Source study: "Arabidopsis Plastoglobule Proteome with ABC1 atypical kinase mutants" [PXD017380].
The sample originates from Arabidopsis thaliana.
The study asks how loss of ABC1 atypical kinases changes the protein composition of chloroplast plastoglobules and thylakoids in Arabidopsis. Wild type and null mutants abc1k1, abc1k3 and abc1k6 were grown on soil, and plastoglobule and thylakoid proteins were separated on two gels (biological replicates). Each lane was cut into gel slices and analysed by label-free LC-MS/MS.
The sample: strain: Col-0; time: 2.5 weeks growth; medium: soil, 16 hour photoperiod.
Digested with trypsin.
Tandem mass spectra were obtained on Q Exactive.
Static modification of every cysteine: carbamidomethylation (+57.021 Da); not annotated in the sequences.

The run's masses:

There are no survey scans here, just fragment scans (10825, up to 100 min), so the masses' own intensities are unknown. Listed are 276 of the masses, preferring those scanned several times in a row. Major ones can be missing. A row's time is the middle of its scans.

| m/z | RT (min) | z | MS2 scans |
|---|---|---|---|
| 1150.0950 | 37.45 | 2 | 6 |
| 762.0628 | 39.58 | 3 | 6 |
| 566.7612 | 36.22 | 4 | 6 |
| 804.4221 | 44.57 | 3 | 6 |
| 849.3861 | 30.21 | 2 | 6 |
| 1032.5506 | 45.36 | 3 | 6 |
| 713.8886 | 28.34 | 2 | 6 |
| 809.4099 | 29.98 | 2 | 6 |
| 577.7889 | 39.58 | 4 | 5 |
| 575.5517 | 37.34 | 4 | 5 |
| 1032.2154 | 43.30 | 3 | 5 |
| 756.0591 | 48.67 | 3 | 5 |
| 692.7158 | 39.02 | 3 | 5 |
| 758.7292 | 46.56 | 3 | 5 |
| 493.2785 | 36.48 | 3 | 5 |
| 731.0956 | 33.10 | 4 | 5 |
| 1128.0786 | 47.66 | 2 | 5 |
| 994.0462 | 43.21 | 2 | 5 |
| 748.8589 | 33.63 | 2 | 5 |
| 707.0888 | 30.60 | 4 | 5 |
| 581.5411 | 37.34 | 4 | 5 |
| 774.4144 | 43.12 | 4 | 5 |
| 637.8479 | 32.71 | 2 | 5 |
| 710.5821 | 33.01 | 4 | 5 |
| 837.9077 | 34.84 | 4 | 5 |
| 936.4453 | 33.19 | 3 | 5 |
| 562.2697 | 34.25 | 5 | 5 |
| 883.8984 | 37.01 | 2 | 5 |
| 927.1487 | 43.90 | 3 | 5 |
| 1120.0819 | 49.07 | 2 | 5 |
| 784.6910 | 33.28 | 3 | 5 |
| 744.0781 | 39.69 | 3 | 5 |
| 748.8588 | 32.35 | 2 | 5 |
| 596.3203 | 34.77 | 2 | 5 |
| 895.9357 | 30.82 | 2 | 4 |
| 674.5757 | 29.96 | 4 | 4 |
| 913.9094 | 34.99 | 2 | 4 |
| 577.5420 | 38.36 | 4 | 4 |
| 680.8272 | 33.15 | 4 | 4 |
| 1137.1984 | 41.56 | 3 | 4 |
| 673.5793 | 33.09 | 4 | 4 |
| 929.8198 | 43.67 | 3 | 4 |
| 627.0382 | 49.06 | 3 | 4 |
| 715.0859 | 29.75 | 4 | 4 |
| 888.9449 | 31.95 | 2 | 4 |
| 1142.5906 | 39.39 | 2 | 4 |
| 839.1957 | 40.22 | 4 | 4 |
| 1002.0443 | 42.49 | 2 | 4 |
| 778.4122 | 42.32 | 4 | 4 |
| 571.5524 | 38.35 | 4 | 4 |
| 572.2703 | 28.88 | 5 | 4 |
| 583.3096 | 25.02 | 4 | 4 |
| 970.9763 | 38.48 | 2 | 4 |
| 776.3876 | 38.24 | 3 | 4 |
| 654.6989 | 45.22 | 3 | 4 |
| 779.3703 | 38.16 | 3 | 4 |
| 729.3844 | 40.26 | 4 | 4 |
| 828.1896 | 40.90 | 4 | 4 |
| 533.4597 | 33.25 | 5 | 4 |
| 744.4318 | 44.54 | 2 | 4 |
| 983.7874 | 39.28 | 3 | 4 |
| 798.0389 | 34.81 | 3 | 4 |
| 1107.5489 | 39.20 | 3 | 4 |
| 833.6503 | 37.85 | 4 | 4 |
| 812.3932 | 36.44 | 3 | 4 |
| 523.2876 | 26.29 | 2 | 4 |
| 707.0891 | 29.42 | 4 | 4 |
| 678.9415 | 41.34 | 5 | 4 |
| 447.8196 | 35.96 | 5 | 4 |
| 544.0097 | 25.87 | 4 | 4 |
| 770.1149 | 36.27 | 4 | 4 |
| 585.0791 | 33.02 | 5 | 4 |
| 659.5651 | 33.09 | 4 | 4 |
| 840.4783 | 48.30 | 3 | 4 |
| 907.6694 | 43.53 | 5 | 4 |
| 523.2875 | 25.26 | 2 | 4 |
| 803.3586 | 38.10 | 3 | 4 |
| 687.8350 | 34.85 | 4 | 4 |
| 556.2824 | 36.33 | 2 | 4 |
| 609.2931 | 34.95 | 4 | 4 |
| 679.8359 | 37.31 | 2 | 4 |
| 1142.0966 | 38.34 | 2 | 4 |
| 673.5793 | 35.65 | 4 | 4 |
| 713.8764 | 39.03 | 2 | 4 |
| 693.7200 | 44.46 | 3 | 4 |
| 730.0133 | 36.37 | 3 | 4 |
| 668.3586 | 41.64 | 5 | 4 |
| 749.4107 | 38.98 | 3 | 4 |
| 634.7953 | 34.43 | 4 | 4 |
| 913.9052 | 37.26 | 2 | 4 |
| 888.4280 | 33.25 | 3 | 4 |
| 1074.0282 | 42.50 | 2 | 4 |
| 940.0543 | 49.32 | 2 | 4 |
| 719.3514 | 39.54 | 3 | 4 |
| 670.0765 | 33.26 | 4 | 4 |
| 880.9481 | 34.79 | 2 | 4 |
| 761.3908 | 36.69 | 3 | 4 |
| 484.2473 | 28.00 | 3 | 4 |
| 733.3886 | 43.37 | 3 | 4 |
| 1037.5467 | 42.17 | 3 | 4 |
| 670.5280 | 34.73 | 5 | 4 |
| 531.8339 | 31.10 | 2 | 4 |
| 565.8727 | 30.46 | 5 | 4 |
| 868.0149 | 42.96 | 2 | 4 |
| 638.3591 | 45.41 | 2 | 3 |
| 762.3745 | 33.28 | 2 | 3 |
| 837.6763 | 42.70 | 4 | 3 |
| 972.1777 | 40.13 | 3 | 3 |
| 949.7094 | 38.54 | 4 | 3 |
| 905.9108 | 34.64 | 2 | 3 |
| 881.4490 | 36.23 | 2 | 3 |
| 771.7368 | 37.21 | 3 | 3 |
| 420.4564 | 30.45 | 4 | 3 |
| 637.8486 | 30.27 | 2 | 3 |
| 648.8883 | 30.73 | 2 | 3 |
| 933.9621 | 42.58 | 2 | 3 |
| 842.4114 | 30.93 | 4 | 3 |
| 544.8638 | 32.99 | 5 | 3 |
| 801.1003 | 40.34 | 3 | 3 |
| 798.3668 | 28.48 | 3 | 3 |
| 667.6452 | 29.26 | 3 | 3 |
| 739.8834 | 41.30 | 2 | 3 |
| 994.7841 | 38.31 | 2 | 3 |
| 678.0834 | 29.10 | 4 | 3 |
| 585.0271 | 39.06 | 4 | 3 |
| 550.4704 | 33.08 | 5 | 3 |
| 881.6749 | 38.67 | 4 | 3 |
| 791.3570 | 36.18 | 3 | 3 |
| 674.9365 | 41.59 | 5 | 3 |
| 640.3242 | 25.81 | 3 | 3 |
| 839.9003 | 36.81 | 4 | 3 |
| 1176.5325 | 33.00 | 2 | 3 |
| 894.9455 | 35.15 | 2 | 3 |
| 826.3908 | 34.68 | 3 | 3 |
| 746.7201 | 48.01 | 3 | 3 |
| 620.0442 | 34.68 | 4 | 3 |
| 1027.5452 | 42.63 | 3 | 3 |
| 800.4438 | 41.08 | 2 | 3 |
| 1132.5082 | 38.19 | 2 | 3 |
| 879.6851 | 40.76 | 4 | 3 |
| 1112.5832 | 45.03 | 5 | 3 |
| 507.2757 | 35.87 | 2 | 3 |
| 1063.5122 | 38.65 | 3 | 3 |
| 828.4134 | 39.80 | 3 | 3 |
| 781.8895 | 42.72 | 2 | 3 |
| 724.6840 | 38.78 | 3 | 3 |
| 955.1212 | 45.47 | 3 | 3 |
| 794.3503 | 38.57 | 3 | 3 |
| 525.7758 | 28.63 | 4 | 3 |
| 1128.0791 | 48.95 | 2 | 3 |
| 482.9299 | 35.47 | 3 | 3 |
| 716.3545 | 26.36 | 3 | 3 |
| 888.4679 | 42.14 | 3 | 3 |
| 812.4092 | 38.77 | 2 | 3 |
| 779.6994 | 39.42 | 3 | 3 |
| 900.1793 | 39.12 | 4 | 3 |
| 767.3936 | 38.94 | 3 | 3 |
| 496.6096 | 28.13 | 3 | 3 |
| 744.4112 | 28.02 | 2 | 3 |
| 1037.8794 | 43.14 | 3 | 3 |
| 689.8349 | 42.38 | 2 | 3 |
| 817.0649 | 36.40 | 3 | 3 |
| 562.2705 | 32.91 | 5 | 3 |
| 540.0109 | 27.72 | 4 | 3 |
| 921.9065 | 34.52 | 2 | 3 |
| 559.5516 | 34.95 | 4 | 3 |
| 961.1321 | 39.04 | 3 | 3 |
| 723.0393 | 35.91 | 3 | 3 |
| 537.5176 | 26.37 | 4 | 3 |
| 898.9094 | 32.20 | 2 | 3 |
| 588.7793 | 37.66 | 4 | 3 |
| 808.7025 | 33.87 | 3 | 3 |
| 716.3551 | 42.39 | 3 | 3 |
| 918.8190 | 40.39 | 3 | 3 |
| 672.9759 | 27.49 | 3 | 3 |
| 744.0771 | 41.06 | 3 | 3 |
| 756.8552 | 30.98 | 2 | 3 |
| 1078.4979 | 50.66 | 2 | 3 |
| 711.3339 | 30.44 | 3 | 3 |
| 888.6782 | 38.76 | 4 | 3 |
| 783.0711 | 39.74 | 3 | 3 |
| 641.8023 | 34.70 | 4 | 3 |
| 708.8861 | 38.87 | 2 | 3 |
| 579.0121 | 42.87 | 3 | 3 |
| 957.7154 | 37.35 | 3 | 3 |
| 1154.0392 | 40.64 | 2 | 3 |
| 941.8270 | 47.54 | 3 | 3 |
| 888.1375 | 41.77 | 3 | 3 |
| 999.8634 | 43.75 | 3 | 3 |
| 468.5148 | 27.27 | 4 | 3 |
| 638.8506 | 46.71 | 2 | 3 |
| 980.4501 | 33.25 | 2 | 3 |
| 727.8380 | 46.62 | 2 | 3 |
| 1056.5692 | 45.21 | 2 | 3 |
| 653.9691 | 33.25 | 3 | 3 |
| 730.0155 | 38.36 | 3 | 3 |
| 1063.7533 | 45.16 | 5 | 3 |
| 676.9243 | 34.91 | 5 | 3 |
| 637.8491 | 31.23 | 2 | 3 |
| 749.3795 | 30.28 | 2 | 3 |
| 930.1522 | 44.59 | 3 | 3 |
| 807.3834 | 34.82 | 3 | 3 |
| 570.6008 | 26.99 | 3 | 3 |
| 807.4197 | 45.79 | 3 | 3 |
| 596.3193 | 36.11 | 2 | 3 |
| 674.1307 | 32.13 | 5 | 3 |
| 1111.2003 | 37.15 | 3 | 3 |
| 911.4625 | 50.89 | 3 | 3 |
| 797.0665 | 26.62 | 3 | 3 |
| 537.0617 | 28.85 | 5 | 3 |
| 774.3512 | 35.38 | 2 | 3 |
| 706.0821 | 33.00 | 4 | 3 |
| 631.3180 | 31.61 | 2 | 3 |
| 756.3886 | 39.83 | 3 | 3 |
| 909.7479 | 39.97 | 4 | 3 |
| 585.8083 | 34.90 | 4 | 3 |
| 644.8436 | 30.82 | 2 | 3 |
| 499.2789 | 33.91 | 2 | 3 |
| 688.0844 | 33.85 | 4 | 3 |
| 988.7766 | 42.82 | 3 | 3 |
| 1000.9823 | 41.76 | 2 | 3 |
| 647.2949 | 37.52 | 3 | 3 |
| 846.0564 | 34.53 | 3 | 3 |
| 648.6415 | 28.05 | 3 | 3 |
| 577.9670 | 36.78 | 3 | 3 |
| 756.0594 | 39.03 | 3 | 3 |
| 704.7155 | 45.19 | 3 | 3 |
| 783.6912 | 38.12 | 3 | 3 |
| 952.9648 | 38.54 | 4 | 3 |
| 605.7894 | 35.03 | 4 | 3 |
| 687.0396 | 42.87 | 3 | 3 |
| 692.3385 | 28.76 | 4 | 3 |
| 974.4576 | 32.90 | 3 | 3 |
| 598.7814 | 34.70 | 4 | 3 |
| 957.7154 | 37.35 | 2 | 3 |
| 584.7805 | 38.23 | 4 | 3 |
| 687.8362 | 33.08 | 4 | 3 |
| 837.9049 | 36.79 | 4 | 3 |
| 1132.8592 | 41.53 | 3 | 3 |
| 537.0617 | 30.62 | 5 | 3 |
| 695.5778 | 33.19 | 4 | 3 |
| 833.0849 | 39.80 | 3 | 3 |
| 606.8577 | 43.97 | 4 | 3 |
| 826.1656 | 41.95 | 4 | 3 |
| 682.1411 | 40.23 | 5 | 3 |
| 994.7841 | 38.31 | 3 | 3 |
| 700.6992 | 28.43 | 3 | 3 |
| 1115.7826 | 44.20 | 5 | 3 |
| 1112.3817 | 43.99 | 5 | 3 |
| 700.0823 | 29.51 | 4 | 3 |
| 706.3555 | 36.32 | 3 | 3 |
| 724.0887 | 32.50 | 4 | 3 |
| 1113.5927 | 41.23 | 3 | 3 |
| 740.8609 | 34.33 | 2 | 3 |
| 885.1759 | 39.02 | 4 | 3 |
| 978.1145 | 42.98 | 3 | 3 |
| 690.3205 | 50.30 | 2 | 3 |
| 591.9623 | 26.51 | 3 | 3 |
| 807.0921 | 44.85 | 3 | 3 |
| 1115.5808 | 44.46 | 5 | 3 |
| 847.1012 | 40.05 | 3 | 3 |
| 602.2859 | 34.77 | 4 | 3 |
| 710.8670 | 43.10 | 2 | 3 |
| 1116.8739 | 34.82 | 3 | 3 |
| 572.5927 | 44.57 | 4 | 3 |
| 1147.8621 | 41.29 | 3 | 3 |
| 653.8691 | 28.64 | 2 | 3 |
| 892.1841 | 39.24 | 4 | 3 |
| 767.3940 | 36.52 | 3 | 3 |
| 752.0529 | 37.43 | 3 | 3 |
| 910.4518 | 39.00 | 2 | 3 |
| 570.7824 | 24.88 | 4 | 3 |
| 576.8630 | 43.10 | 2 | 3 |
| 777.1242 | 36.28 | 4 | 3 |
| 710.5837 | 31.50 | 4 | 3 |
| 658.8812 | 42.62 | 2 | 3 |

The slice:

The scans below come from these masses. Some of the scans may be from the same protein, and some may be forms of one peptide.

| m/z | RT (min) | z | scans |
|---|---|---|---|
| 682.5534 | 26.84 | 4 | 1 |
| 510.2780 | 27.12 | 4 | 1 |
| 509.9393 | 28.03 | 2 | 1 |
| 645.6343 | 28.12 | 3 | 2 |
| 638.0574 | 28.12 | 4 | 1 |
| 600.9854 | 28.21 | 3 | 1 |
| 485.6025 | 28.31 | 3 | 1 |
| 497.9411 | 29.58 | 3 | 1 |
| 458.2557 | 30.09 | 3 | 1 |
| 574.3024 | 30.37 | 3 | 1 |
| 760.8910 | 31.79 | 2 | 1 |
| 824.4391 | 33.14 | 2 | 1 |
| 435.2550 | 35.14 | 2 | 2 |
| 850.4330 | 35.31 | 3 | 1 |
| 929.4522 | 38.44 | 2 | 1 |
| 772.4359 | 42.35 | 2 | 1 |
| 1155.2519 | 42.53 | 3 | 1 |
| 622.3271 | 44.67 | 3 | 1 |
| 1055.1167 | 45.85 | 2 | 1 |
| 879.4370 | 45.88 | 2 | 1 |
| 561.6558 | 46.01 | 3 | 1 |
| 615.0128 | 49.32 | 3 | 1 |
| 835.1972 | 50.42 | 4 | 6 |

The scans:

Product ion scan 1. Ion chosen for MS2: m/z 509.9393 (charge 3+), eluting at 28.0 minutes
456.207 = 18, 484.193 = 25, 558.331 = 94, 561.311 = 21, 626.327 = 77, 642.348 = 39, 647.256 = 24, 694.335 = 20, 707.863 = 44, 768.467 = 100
Suggested sequence: IYMSQHPLPTVNK
Chance of being right: 90%
Source protein: NAD kinase 2, chloroplastic (NADK2, Q9C5W3)
Labelled peaks: y5 558.331, y11^2 626.327, y12^2 707.863, y7 768.467

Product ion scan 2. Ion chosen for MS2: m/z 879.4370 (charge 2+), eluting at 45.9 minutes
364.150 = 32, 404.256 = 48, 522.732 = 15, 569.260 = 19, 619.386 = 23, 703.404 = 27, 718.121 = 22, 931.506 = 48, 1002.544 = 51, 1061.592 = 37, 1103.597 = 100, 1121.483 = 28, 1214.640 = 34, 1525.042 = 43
Suggested sequence: DTFYQTALDDAISLGK
Chance of being right: 90%
Source protein: NAD kinase 2, chloroplastic (NADK2, Q9C5W3)
Labelled peaks: b3 364.150, y4 404.256, y7 703.404, y9 931.506, y10 1002.544, y11 1103.597, y12-NH3 1214.640

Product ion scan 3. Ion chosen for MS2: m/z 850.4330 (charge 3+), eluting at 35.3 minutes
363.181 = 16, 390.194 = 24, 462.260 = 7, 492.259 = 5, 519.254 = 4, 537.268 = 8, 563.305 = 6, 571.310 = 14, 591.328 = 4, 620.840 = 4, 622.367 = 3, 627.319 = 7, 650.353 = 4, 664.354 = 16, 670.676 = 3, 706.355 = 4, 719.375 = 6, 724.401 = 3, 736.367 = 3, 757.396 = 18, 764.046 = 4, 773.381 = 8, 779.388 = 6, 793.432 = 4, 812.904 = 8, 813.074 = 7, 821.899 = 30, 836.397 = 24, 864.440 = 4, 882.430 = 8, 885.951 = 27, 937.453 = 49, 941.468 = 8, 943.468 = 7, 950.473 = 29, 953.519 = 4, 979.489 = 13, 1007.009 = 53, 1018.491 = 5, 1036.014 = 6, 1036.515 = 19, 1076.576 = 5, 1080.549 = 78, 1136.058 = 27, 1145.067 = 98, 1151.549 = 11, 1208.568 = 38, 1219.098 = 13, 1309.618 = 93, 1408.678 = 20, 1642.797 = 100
Suggested sequence: LFEFLEKPHVTGDVTGDTTVSEK
Chance of being right: 99%
Source protein: DEK domain-containing chromatin-associated protein 3 (DEK3, Q9SUA1)
Labelled peaks: y3 363.181, y7^2 390.194, y4 462.260, int. EKPH 492.259, b4-H2O 519.254, b4 537.268, y5 563.305, b9^2 571.310, b10^2 620.840, b5 650.353, y6 664.354, b13^2 757.396, y15^2 773.381, b6 779.388, y16-H2O^2 812.904, y16^2 821.899, y8 836.397, b16^2 885.951, y9 937.453, y18-H2O^2 941.468, b17^2 943.468, y18^2 950.473, y19^2 1007.009, y10-H2O 1018.491, b19-NH3^2 1036.014, y10 1036.515, y20^2 1080.549, y21-H2O^2 1136.058, y21^2 1145.067, y11 1151.549, y12 1208.568, y13 1309.618, y14 1408.678, y16 1642.797

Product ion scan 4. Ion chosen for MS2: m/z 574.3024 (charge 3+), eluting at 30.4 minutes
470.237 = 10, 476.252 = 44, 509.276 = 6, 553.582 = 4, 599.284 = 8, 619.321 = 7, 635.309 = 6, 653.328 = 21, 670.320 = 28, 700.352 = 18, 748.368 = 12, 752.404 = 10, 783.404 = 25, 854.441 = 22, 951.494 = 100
Suggested sequence: QVALDSGVPAIAEHEGK
Chance of being right: 90%
Source protein: DNA-directed RNA polymerase subunit beta (rpoB, P50546)
Labelled peaks: y4 470.237, y9^2 476.252, b5-H2O 509.276, y5 599.284, int. PAIAEH 619.321, b7-H2O 653.328, y6 670.320, b8-H2O 752.404, y7 783.404, y8 854.441, y9 951.494

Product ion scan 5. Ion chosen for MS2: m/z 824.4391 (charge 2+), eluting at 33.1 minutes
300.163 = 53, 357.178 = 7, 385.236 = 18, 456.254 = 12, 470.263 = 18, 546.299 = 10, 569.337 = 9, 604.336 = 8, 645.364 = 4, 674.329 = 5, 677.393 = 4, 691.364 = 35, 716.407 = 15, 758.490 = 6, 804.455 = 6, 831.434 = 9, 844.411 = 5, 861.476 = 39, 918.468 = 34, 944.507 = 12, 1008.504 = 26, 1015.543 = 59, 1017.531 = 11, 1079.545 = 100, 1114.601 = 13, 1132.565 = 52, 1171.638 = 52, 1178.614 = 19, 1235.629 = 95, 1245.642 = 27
Suggested sequence: LADIGVAM[+15.9949]GISGTEVAK
Chance of being right: 99%
Source protein: Calcium-transporting ATPase 4, endoplasmic reticulum-type (ECA4, Q9XES1) (or a close relative)
Labelled peaks: int. ADIG 357.178, b5 470.263, b6 569.337, y6 604.336, y7-NH3 674.329, y7 691.364, y8 804.455, b9 844.411, y9 861.476, y10-CH4SO 944.507, y10 1008.504, y11-CH4SO 1015.543, y11 1079.545, y13-CH4SO 1171.638, y12 1178.614, y13 1235.629

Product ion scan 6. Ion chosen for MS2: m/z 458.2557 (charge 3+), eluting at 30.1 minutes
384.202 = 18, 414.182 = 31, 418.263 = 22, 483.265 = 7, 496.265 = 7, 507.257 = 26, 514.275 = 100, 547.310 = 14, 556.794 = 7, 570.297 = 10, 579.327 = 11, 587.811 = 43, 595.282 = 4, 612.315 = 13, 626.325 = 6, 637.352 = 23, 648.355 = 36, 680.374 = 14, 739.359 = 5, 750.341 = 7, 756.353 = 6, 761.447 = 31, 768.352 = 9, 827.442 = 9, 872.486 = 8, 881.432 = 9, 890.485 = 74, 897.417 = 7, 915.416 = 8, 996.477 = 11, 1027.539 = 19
Suggested sequence: VVFHEITESAIK
Chance of being right: 99%
Source protein: DNA topoisomerase (At4g31210, F4JRX3)
Labelled peaks: int. VFH 384.202, y4 418.263, b4 483.265, y9^2 514.275, y5 547.310, y10^2 587.811, b5 612.315, y11^2 637.352, y6 648.355, y7 761.447, y8-H2O 872.486, y8 890.485, y9 1027.539

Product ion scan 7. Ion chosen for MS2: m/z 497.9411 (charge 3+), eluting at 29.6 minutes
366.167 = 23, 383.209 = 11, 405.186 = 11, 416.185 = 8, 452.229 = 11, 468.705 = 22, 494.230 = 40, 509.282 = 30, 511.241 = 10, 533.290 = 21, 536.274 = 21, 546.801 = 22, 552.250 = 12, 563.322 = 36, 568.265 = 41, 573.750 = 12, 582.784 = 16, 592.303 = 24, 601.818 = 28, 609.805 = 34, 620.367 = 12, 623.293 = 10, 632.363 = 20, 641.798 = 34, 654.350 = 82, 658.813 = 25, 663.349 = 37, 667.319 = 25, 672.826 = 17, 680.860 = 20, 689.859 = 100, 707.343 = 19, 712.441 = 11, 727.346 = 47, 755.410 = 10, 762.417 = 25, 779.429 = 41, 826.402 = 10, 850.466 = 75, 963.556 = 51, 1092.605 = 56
Suggested sequence: IASQELAFVKEEK
Chance of being right: 99%
Source protein: Trans-Golgi network-localized SYP41-interacting protein 1 (TNO1, F4I9A2)
Labelled peaks: b5-H2O 511.241, y4 533.290, y9^2 546.801, y10-H2O^2 601.818, y5 632.363, y11^2 654.350, y12-H2O^2 680.860, y12^2 689.859, y6-NH3 762.417, y6 779.429, y7 850.466, y8 963.556, y9 1092.605

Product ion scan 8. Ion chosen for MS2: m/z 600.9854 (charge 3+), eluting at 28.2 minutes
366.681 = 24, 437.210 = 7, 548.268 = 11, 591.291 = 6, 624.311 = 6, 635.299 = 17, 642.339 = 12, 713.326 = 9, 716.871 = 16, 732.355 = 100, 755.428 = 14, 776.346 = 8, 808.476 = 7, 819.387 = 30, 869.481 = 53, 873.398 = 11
Suggested sequence: LKAEEALNISPSAENSK
Chance of being right: 90%
Source protein: Protein CROWDED NUCLEI 3 (CRWN3, Q9CA42)
Labelled peaks: y7^2 366.681, y5 548.268, y6 635.299, b6 642.339, y7 732.355, b7 755.428, y8 819.387, b8 869.481

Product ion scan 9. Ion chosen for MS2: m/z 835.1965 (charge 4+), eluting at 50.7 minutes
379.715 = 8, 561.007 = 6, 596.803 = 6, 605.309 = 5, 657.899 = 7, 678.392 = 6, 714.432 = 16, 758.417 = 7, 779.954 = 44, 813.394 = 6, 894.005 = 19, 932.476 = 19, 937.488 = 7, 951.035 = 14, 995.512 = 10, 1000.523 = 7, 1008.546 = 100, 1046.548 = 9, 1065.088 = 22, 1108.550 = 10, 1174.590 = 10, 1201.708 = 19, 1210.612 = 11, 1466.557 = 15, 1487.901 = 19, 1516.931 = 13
Suggested sequence: unassigned

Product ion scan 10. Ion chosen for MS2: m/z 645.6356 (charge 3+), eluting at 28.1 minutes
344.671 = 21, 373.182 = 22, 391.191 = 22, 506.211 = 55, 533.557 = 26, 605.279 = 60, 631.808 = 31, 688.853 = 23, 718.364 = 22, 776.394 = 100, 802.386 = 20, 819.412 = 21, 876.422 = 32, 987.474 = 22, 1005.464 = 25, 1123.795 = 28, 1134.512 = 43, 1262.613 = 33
Suggested sequence: DGNTGDIKEEGTLVDEDK
Chance of being right: 90%
Source protein: DEK domain-containing chromatin-associated protein 3 (DEK3, Q9SUA1)
Labelled peaks: y4 506.211, y5 605.279, y11^2 631.808, y6 718.364, y7-NH3 802.386, y7 819.412, y8 876.422, y9-H2O 987.474, y9 1005.464, y10 1134.512, y11 1262.613

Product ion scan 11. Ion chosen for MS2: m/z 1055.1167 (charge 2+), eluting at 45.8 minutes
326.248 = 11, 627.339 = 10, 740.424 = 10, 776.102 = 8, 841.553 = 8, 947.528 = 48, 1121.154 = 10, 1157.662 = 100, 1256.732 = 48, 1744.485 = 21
Suggested sequence: ILVIEEGVVPIPIIGADAYK
Chance of being right: 60%
Source protein: phosphoglucomutase (alpha-D-glucose-1,6-bisphosphate-dependent) (AT9943_LOCUS2029, A0A7G2DSK9), if the peptide is right
Labelled peaks: b3 326.248, y9 947.528, y11 1157.662, y12 1256.732

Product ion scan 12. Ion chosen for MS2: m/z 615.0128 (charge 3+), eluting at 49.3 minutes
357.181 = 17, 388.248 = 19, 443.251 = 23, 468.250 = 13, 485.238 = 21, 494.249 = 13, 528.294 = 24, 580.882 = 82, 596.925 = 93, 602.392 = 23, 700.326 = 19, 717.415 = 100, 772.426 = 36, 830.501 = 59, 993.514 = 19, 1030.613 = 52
Suggested sequence: DQLQQSLSLIDTLLQK
Chance of being right: 90%
Source protein: Trans-Golgi network-localized SYP41-interacting protein 1 (TNO1, F4I9A2)
Labelled peaks: b3 357.181, int. LIDT 443.251, b4 485.238, y5 602.392, b6 700.326, y6 717.415, y7 830.501, y9 1030.613

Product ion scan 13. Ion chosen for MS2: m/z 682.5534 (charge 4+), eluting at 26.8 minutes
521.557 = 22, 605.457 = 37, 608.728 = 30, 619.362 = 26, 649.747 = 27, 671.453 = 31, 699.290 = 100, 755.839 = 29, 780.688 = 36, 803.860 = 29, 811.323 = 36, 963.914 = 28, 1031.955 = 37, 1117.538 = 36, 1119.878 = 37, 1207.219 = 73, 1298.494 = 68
Suggested sequence: DGNTGDIKEEGTLVDEDKGTDM[+15.9949]DEK
Chance of being right: 90%
Source protein: DEK domain-containing chromatin-associated protein 3 (DEK3, Q9SUA1)
Labelled peaks: y11^2 649.747, y12^2 699.290, y13^2 755.839, y21^3 780.688, y7 811.323, y17^2 963.914, y11 1298.494

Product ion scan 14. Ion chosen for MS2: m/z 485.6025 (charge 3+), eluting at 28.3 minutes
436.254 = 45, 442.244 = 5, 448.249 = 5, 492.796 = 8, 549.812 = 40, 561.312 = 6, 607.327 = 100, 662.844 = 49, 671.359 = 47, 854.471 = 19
Suggested sequence: LQDNIPGRPFAAR
Chance of being right: 99%
Source protein: Translocase of chloroplast 132, chloroplastic (TOC132, Q9SLF3)
Labelled peaks: y8^2 436.254, y9^2 492.796, y10^2 549.812, y5 561.312, y11^2 607.327, y12-NH3^2 662.844, y12^2 671.359, y8-NH3 854.471

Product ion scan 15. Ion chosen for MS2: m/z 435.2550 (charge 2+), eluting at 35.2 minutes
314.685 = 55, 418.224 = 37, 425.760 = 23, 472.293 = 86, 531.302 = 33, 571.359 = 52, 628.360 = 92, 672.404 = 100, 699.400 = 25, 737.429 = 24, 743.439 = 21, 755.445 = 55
Suggested sequence: GLAPLWGR
Chance of being right: 99%
Source protein: Mitochondrial phosphate carrier protein 3, mitochondrial (MPT3, Q9FMU6)
Labelled peaks: y5^2 314.685, y3 418.224, y5 628.360, y6 699.400

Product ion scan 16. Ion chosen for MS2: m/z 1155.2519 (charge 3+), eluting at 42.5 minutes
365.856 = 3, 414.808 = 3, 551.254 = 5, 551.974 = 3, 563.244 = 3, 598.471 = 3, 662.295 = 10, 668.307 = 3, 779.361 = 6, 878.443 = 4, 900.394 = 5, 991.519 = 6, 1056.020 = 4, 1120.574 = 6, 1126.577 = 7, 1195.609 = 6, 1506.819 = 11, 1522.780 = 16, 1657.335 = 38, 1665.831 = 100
Suggested sequence: no peptide assigned

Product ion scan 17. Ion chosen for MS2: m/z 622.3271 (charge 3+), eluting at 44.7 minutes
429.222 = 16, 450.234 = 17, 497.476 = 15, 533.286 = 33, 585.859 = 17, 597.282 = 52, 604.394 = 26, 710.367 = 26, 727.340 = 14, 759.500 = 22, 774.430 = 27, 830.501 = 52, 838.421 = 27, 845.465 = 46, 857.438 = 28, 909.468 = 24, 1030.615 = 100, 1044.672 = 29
Suggested sequence: TEQQVSALVAQIFQM[+15.9949]R
Chance of being right: 90%
Source protein: Signal recognition particle subunit SRP54, chloroplastic (FFC, P37107)
Labelled peaks: y4-CH4SO 533.286, y4 597.282, y5 710.367, y6-CH4SO 774.430, y6 838.421, y7-CH4SO 845.465, b8 857.438, y7 909.468

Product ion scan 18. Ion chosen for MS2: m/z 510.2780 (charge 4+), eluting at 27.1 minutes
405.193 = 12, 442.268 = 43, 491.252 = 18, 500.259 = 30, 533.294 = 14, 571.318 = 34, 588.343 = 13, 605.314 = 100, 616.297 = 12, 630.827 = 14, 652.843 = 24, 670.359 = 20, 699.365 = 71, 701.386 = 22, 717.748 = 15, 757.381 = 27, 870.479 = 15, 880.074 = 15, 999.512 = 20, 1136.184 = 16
Suggested sequence: KAEIEQLQVEISHKEEK
Chance of being right: 99%
Source protein: Protein CROWDED NUCLEI 3 (CRWN3, Q9CA42)
Labelled peaks: y3 405.193, b4 442.268, y8-H2O^2 491.252, y8^2 500.259, y4 533.294, b5 571.318, y10-NH3^2 605.314, y5 670.359, b6 699.365, y6 757.381, y7 870.479, y8 999.512

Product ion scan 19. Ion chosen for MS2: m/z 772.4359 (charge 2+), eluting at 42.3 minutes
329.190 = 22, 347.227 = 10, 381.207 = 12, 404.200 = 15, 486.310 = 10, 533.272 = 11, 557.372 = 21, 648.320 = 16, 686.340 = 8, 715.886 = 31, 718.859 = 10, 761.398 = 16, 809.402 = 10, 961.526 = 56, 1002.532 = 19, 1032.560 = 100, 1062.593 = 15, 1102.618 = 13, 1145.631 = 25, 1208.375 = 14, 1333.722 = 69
Suggested sequence: LPSTIASLLDADSLK
Chance of being right: 99%
Source protein: DNA topoisomerase (At4g31210, F4JRX3)
Labelled peaks: y3 347.227, y7^2 381.207, y6 648.320, y14^2 715.886, y7 761.398, y9 961.526, y10 1032.560, y11 1145.631, y13 1333.722

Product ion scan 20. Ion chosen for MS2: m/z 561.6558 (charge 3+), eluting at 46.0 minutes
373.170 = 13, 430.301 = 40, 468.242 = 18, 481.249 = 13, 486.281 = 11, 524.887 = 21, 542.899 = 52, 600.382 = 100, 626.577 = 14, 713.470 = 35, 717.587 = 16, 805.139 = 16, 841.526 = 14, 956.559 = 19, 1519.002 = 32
Suggested sequence: SVADLLQDQLGLALAR
Chance of being right: 90%
Source protein: DNA-directed RNA polymerase subunit beta (rpoB, P50546)
Labelled peaks: b4 373.170, b5-H2O 468.242, y6 600.382, y7 713.470, y8 841.526, y9 956.559

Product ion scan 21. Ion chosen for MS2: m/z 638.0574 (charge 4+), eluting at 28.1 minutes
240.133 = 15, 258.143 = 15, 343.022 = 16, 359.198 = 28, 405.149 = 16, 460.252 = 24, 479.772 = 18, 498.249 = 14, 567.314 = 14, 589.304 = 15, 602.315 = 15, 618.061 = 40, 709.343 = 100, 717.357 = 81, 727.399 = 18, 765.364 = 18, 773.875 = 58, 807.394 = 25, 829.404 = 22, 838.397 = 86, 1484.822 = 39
Suggested sequence: EKDVIAAM[+15.9949]EQDTDELKQETPSR
Chance of being right: 90%
Source protein: Protein TORMOZ EMBRYO DEFECTIVE (TOZ, Q9LFE2)
Labelled peaks: b2-H2O 240.133, b2 258.143, y4 460.252, y8^2 479.772, b5-H2O 567.314, y5 589.304, y6 717.357, b7 727.399, y13-NH3^2 765.364, y13^2 773.875, y21^3 807.394, y14^2 838.397

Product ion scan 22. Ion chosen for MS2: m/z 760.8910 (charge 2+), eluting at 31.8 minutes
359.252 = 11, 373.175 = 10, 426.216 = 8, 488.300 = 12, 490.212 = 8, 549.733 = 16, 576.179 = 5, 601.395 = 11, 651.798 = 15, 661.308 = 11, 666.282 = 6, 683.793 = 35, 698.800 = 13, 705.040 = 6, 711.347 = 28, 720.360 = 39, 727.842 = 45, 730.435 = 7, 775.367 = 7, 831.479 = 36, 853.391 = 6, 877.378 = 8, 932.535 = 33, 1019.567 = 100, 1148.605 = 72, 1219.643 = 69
Suggested sequence: ATEAESTTELELVK
Chance of being right: 99%
Source protein: Trans-Golgi network-localized SYP41-interacting protein 1 (TNO1, F4I9A2)
Labelled peaks: b4 373.175, y4 488.300, y5 601.395, y6 730.435, y7 831.479, y8 932.535, y9 1019.567, y10 1148.605, y11 1219.643

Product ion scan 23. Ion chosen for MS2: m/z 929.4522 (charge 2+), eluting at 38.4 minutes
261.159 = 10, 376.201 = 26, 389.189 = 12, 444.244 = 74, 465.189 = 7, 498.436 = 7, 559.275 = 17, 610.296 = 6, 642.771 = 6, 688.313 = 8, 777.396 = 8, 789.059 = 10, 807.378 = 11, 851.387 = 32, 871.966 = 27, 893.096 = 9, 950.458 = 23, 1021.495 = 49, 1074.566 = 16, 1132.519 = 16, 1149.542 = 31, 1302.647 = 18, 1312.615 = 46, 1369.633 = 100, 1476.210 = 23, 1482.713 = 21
Suggested sequence: VEFLGYQAVYEDPEAK
Chance of being right: 99%
Source protein: DNA topoisomerase (At4g31210, F4JRX3)
Labelled peaks: int. FL 261.159, y4 444.244, y5 559.275, y6 688.313, y7 851.387, y8 950.458, y9 1021.495, y10-NH3 1132.519, y10 1149.542, y11 1312.615, y12 1369.633, y13 1482.713

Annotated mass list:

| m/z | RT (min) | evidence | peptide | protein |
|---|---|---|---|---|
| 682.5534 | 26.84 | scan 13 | DGNTGDIKEEGTLVDEDKGTDM[+15.9949]DEK | DEK3 |
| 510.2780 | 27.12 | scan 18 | KAEIEQLQVEISHKEEK | CRWN3 |
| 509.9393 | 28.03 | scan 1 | IYMSQHPLPTVNK | NADK2 |
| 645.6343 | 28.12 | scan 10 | DGNTGDIKEEGTLVDEDK | DEK3 |
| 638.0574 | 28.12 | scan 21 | EKDVIAAM[+15.9949]EQDTDELKQETPSR | TOZ |
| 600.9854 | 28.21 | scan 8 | LKAEEALNISPSAENSK | CRWN3 |
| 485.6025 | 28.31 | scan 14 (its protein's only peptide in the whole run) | LQDNIPGRPFAAR | TOC132 (rests on one peptide) |
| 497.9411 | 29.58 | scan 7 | IASQELAFVKEEK | TNO1 |
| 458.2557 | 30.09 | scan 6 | VVFHEITESAIK | DNA topoisomerase (F4JRX3) |
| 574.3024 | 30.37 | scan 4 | QVALDSGVPAIAEHEGK | rpoB |
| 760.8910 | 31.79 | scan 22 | ATEAESTTELELVK | TNO1 |
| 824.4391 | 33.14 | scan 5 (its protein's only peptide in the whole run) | LADIGVAM[+15.9949]GISGTEVAK | ECA4 (or a close relative) (rests on one peptide) |
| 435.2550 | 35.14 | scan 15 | GLAPLWGR | MPT3 |
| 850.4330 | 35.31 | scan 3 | LFEFLEKPHVTGDVTGDTTVSEK | DEK3 |
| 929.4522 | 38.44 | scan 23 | VEFLGYQAVYEDPEAK | DNA topoisomerase (F4JRX3) |
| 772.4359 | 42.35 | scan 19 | LPSTIASLLDADSLK | DNA topoisomerase (F4JRX3) |
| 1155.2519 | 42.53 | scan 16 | unassigned | - |
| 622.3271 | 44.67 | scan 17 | TEQQVSALVAQIFQM[+15.9949]R | FFC |
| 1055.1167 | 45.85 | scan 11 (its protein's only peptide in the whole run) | ILVIEEGVVPIPIIGADAYK (uncertain) | phosphoglucomutase (alpha-D-glucose-1,6-bisphosphate-dependent) (A0A7G2DSK9), if the peptide is right (rests on one peptide) |
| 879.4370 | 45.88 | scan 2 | DTFYQTALDDAISLGK | NADK2 |
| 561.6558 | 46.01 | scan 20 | SVADLLQDQLGLALAR | rpoB |
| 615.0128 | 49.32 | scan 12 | DQLQQSLSLIDTLLQK | TNO1 |
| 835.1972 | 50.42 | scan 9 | unassigned | - |

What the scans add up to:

- Scans 1 and 2: 2 peptides of NAD kinase 2, chloroplastic (NADK2, Q9C5W3). These scans cover residues 307-322 and 947-959 of its 985 residues.
- Scans 3, 10 and 13: 3 peptides of DEK domain-containing chromatin-associated protein 3 (DEK3, Q9SUA1). These scans cover residues 175-199 and 448-470 of its 763 residues.
- Scans 4 and 20: 2 peptides of DNA-directed RNA polymerase subunit beta (rpoB, P50546). These scans cover residues 316-331 and 572-588 of its 1072 residues.
- Scans 6, 19 and 23: 3 peptides of DNA topoisomerase (At4g31210, F4JRX3). These scans cover residues 584-595, 837-851 and 893-908 of its 1284 residues.
- Scans 7, 12 and 22: 3 peptides of Trans-Golgi network-localized SYP41-interacting protein 1 (TNO1, F4I9A2). These scans cover residues 693-705, 800-815 and 1525-1538 of its 1767 residues.
- Scans 8 and 18: 2 peptides of Protein CROWDED NUCLEI 3 (CRWN3, Q9CA42). These scans cover residues 386-402 and 755-771 of its 1085 residues.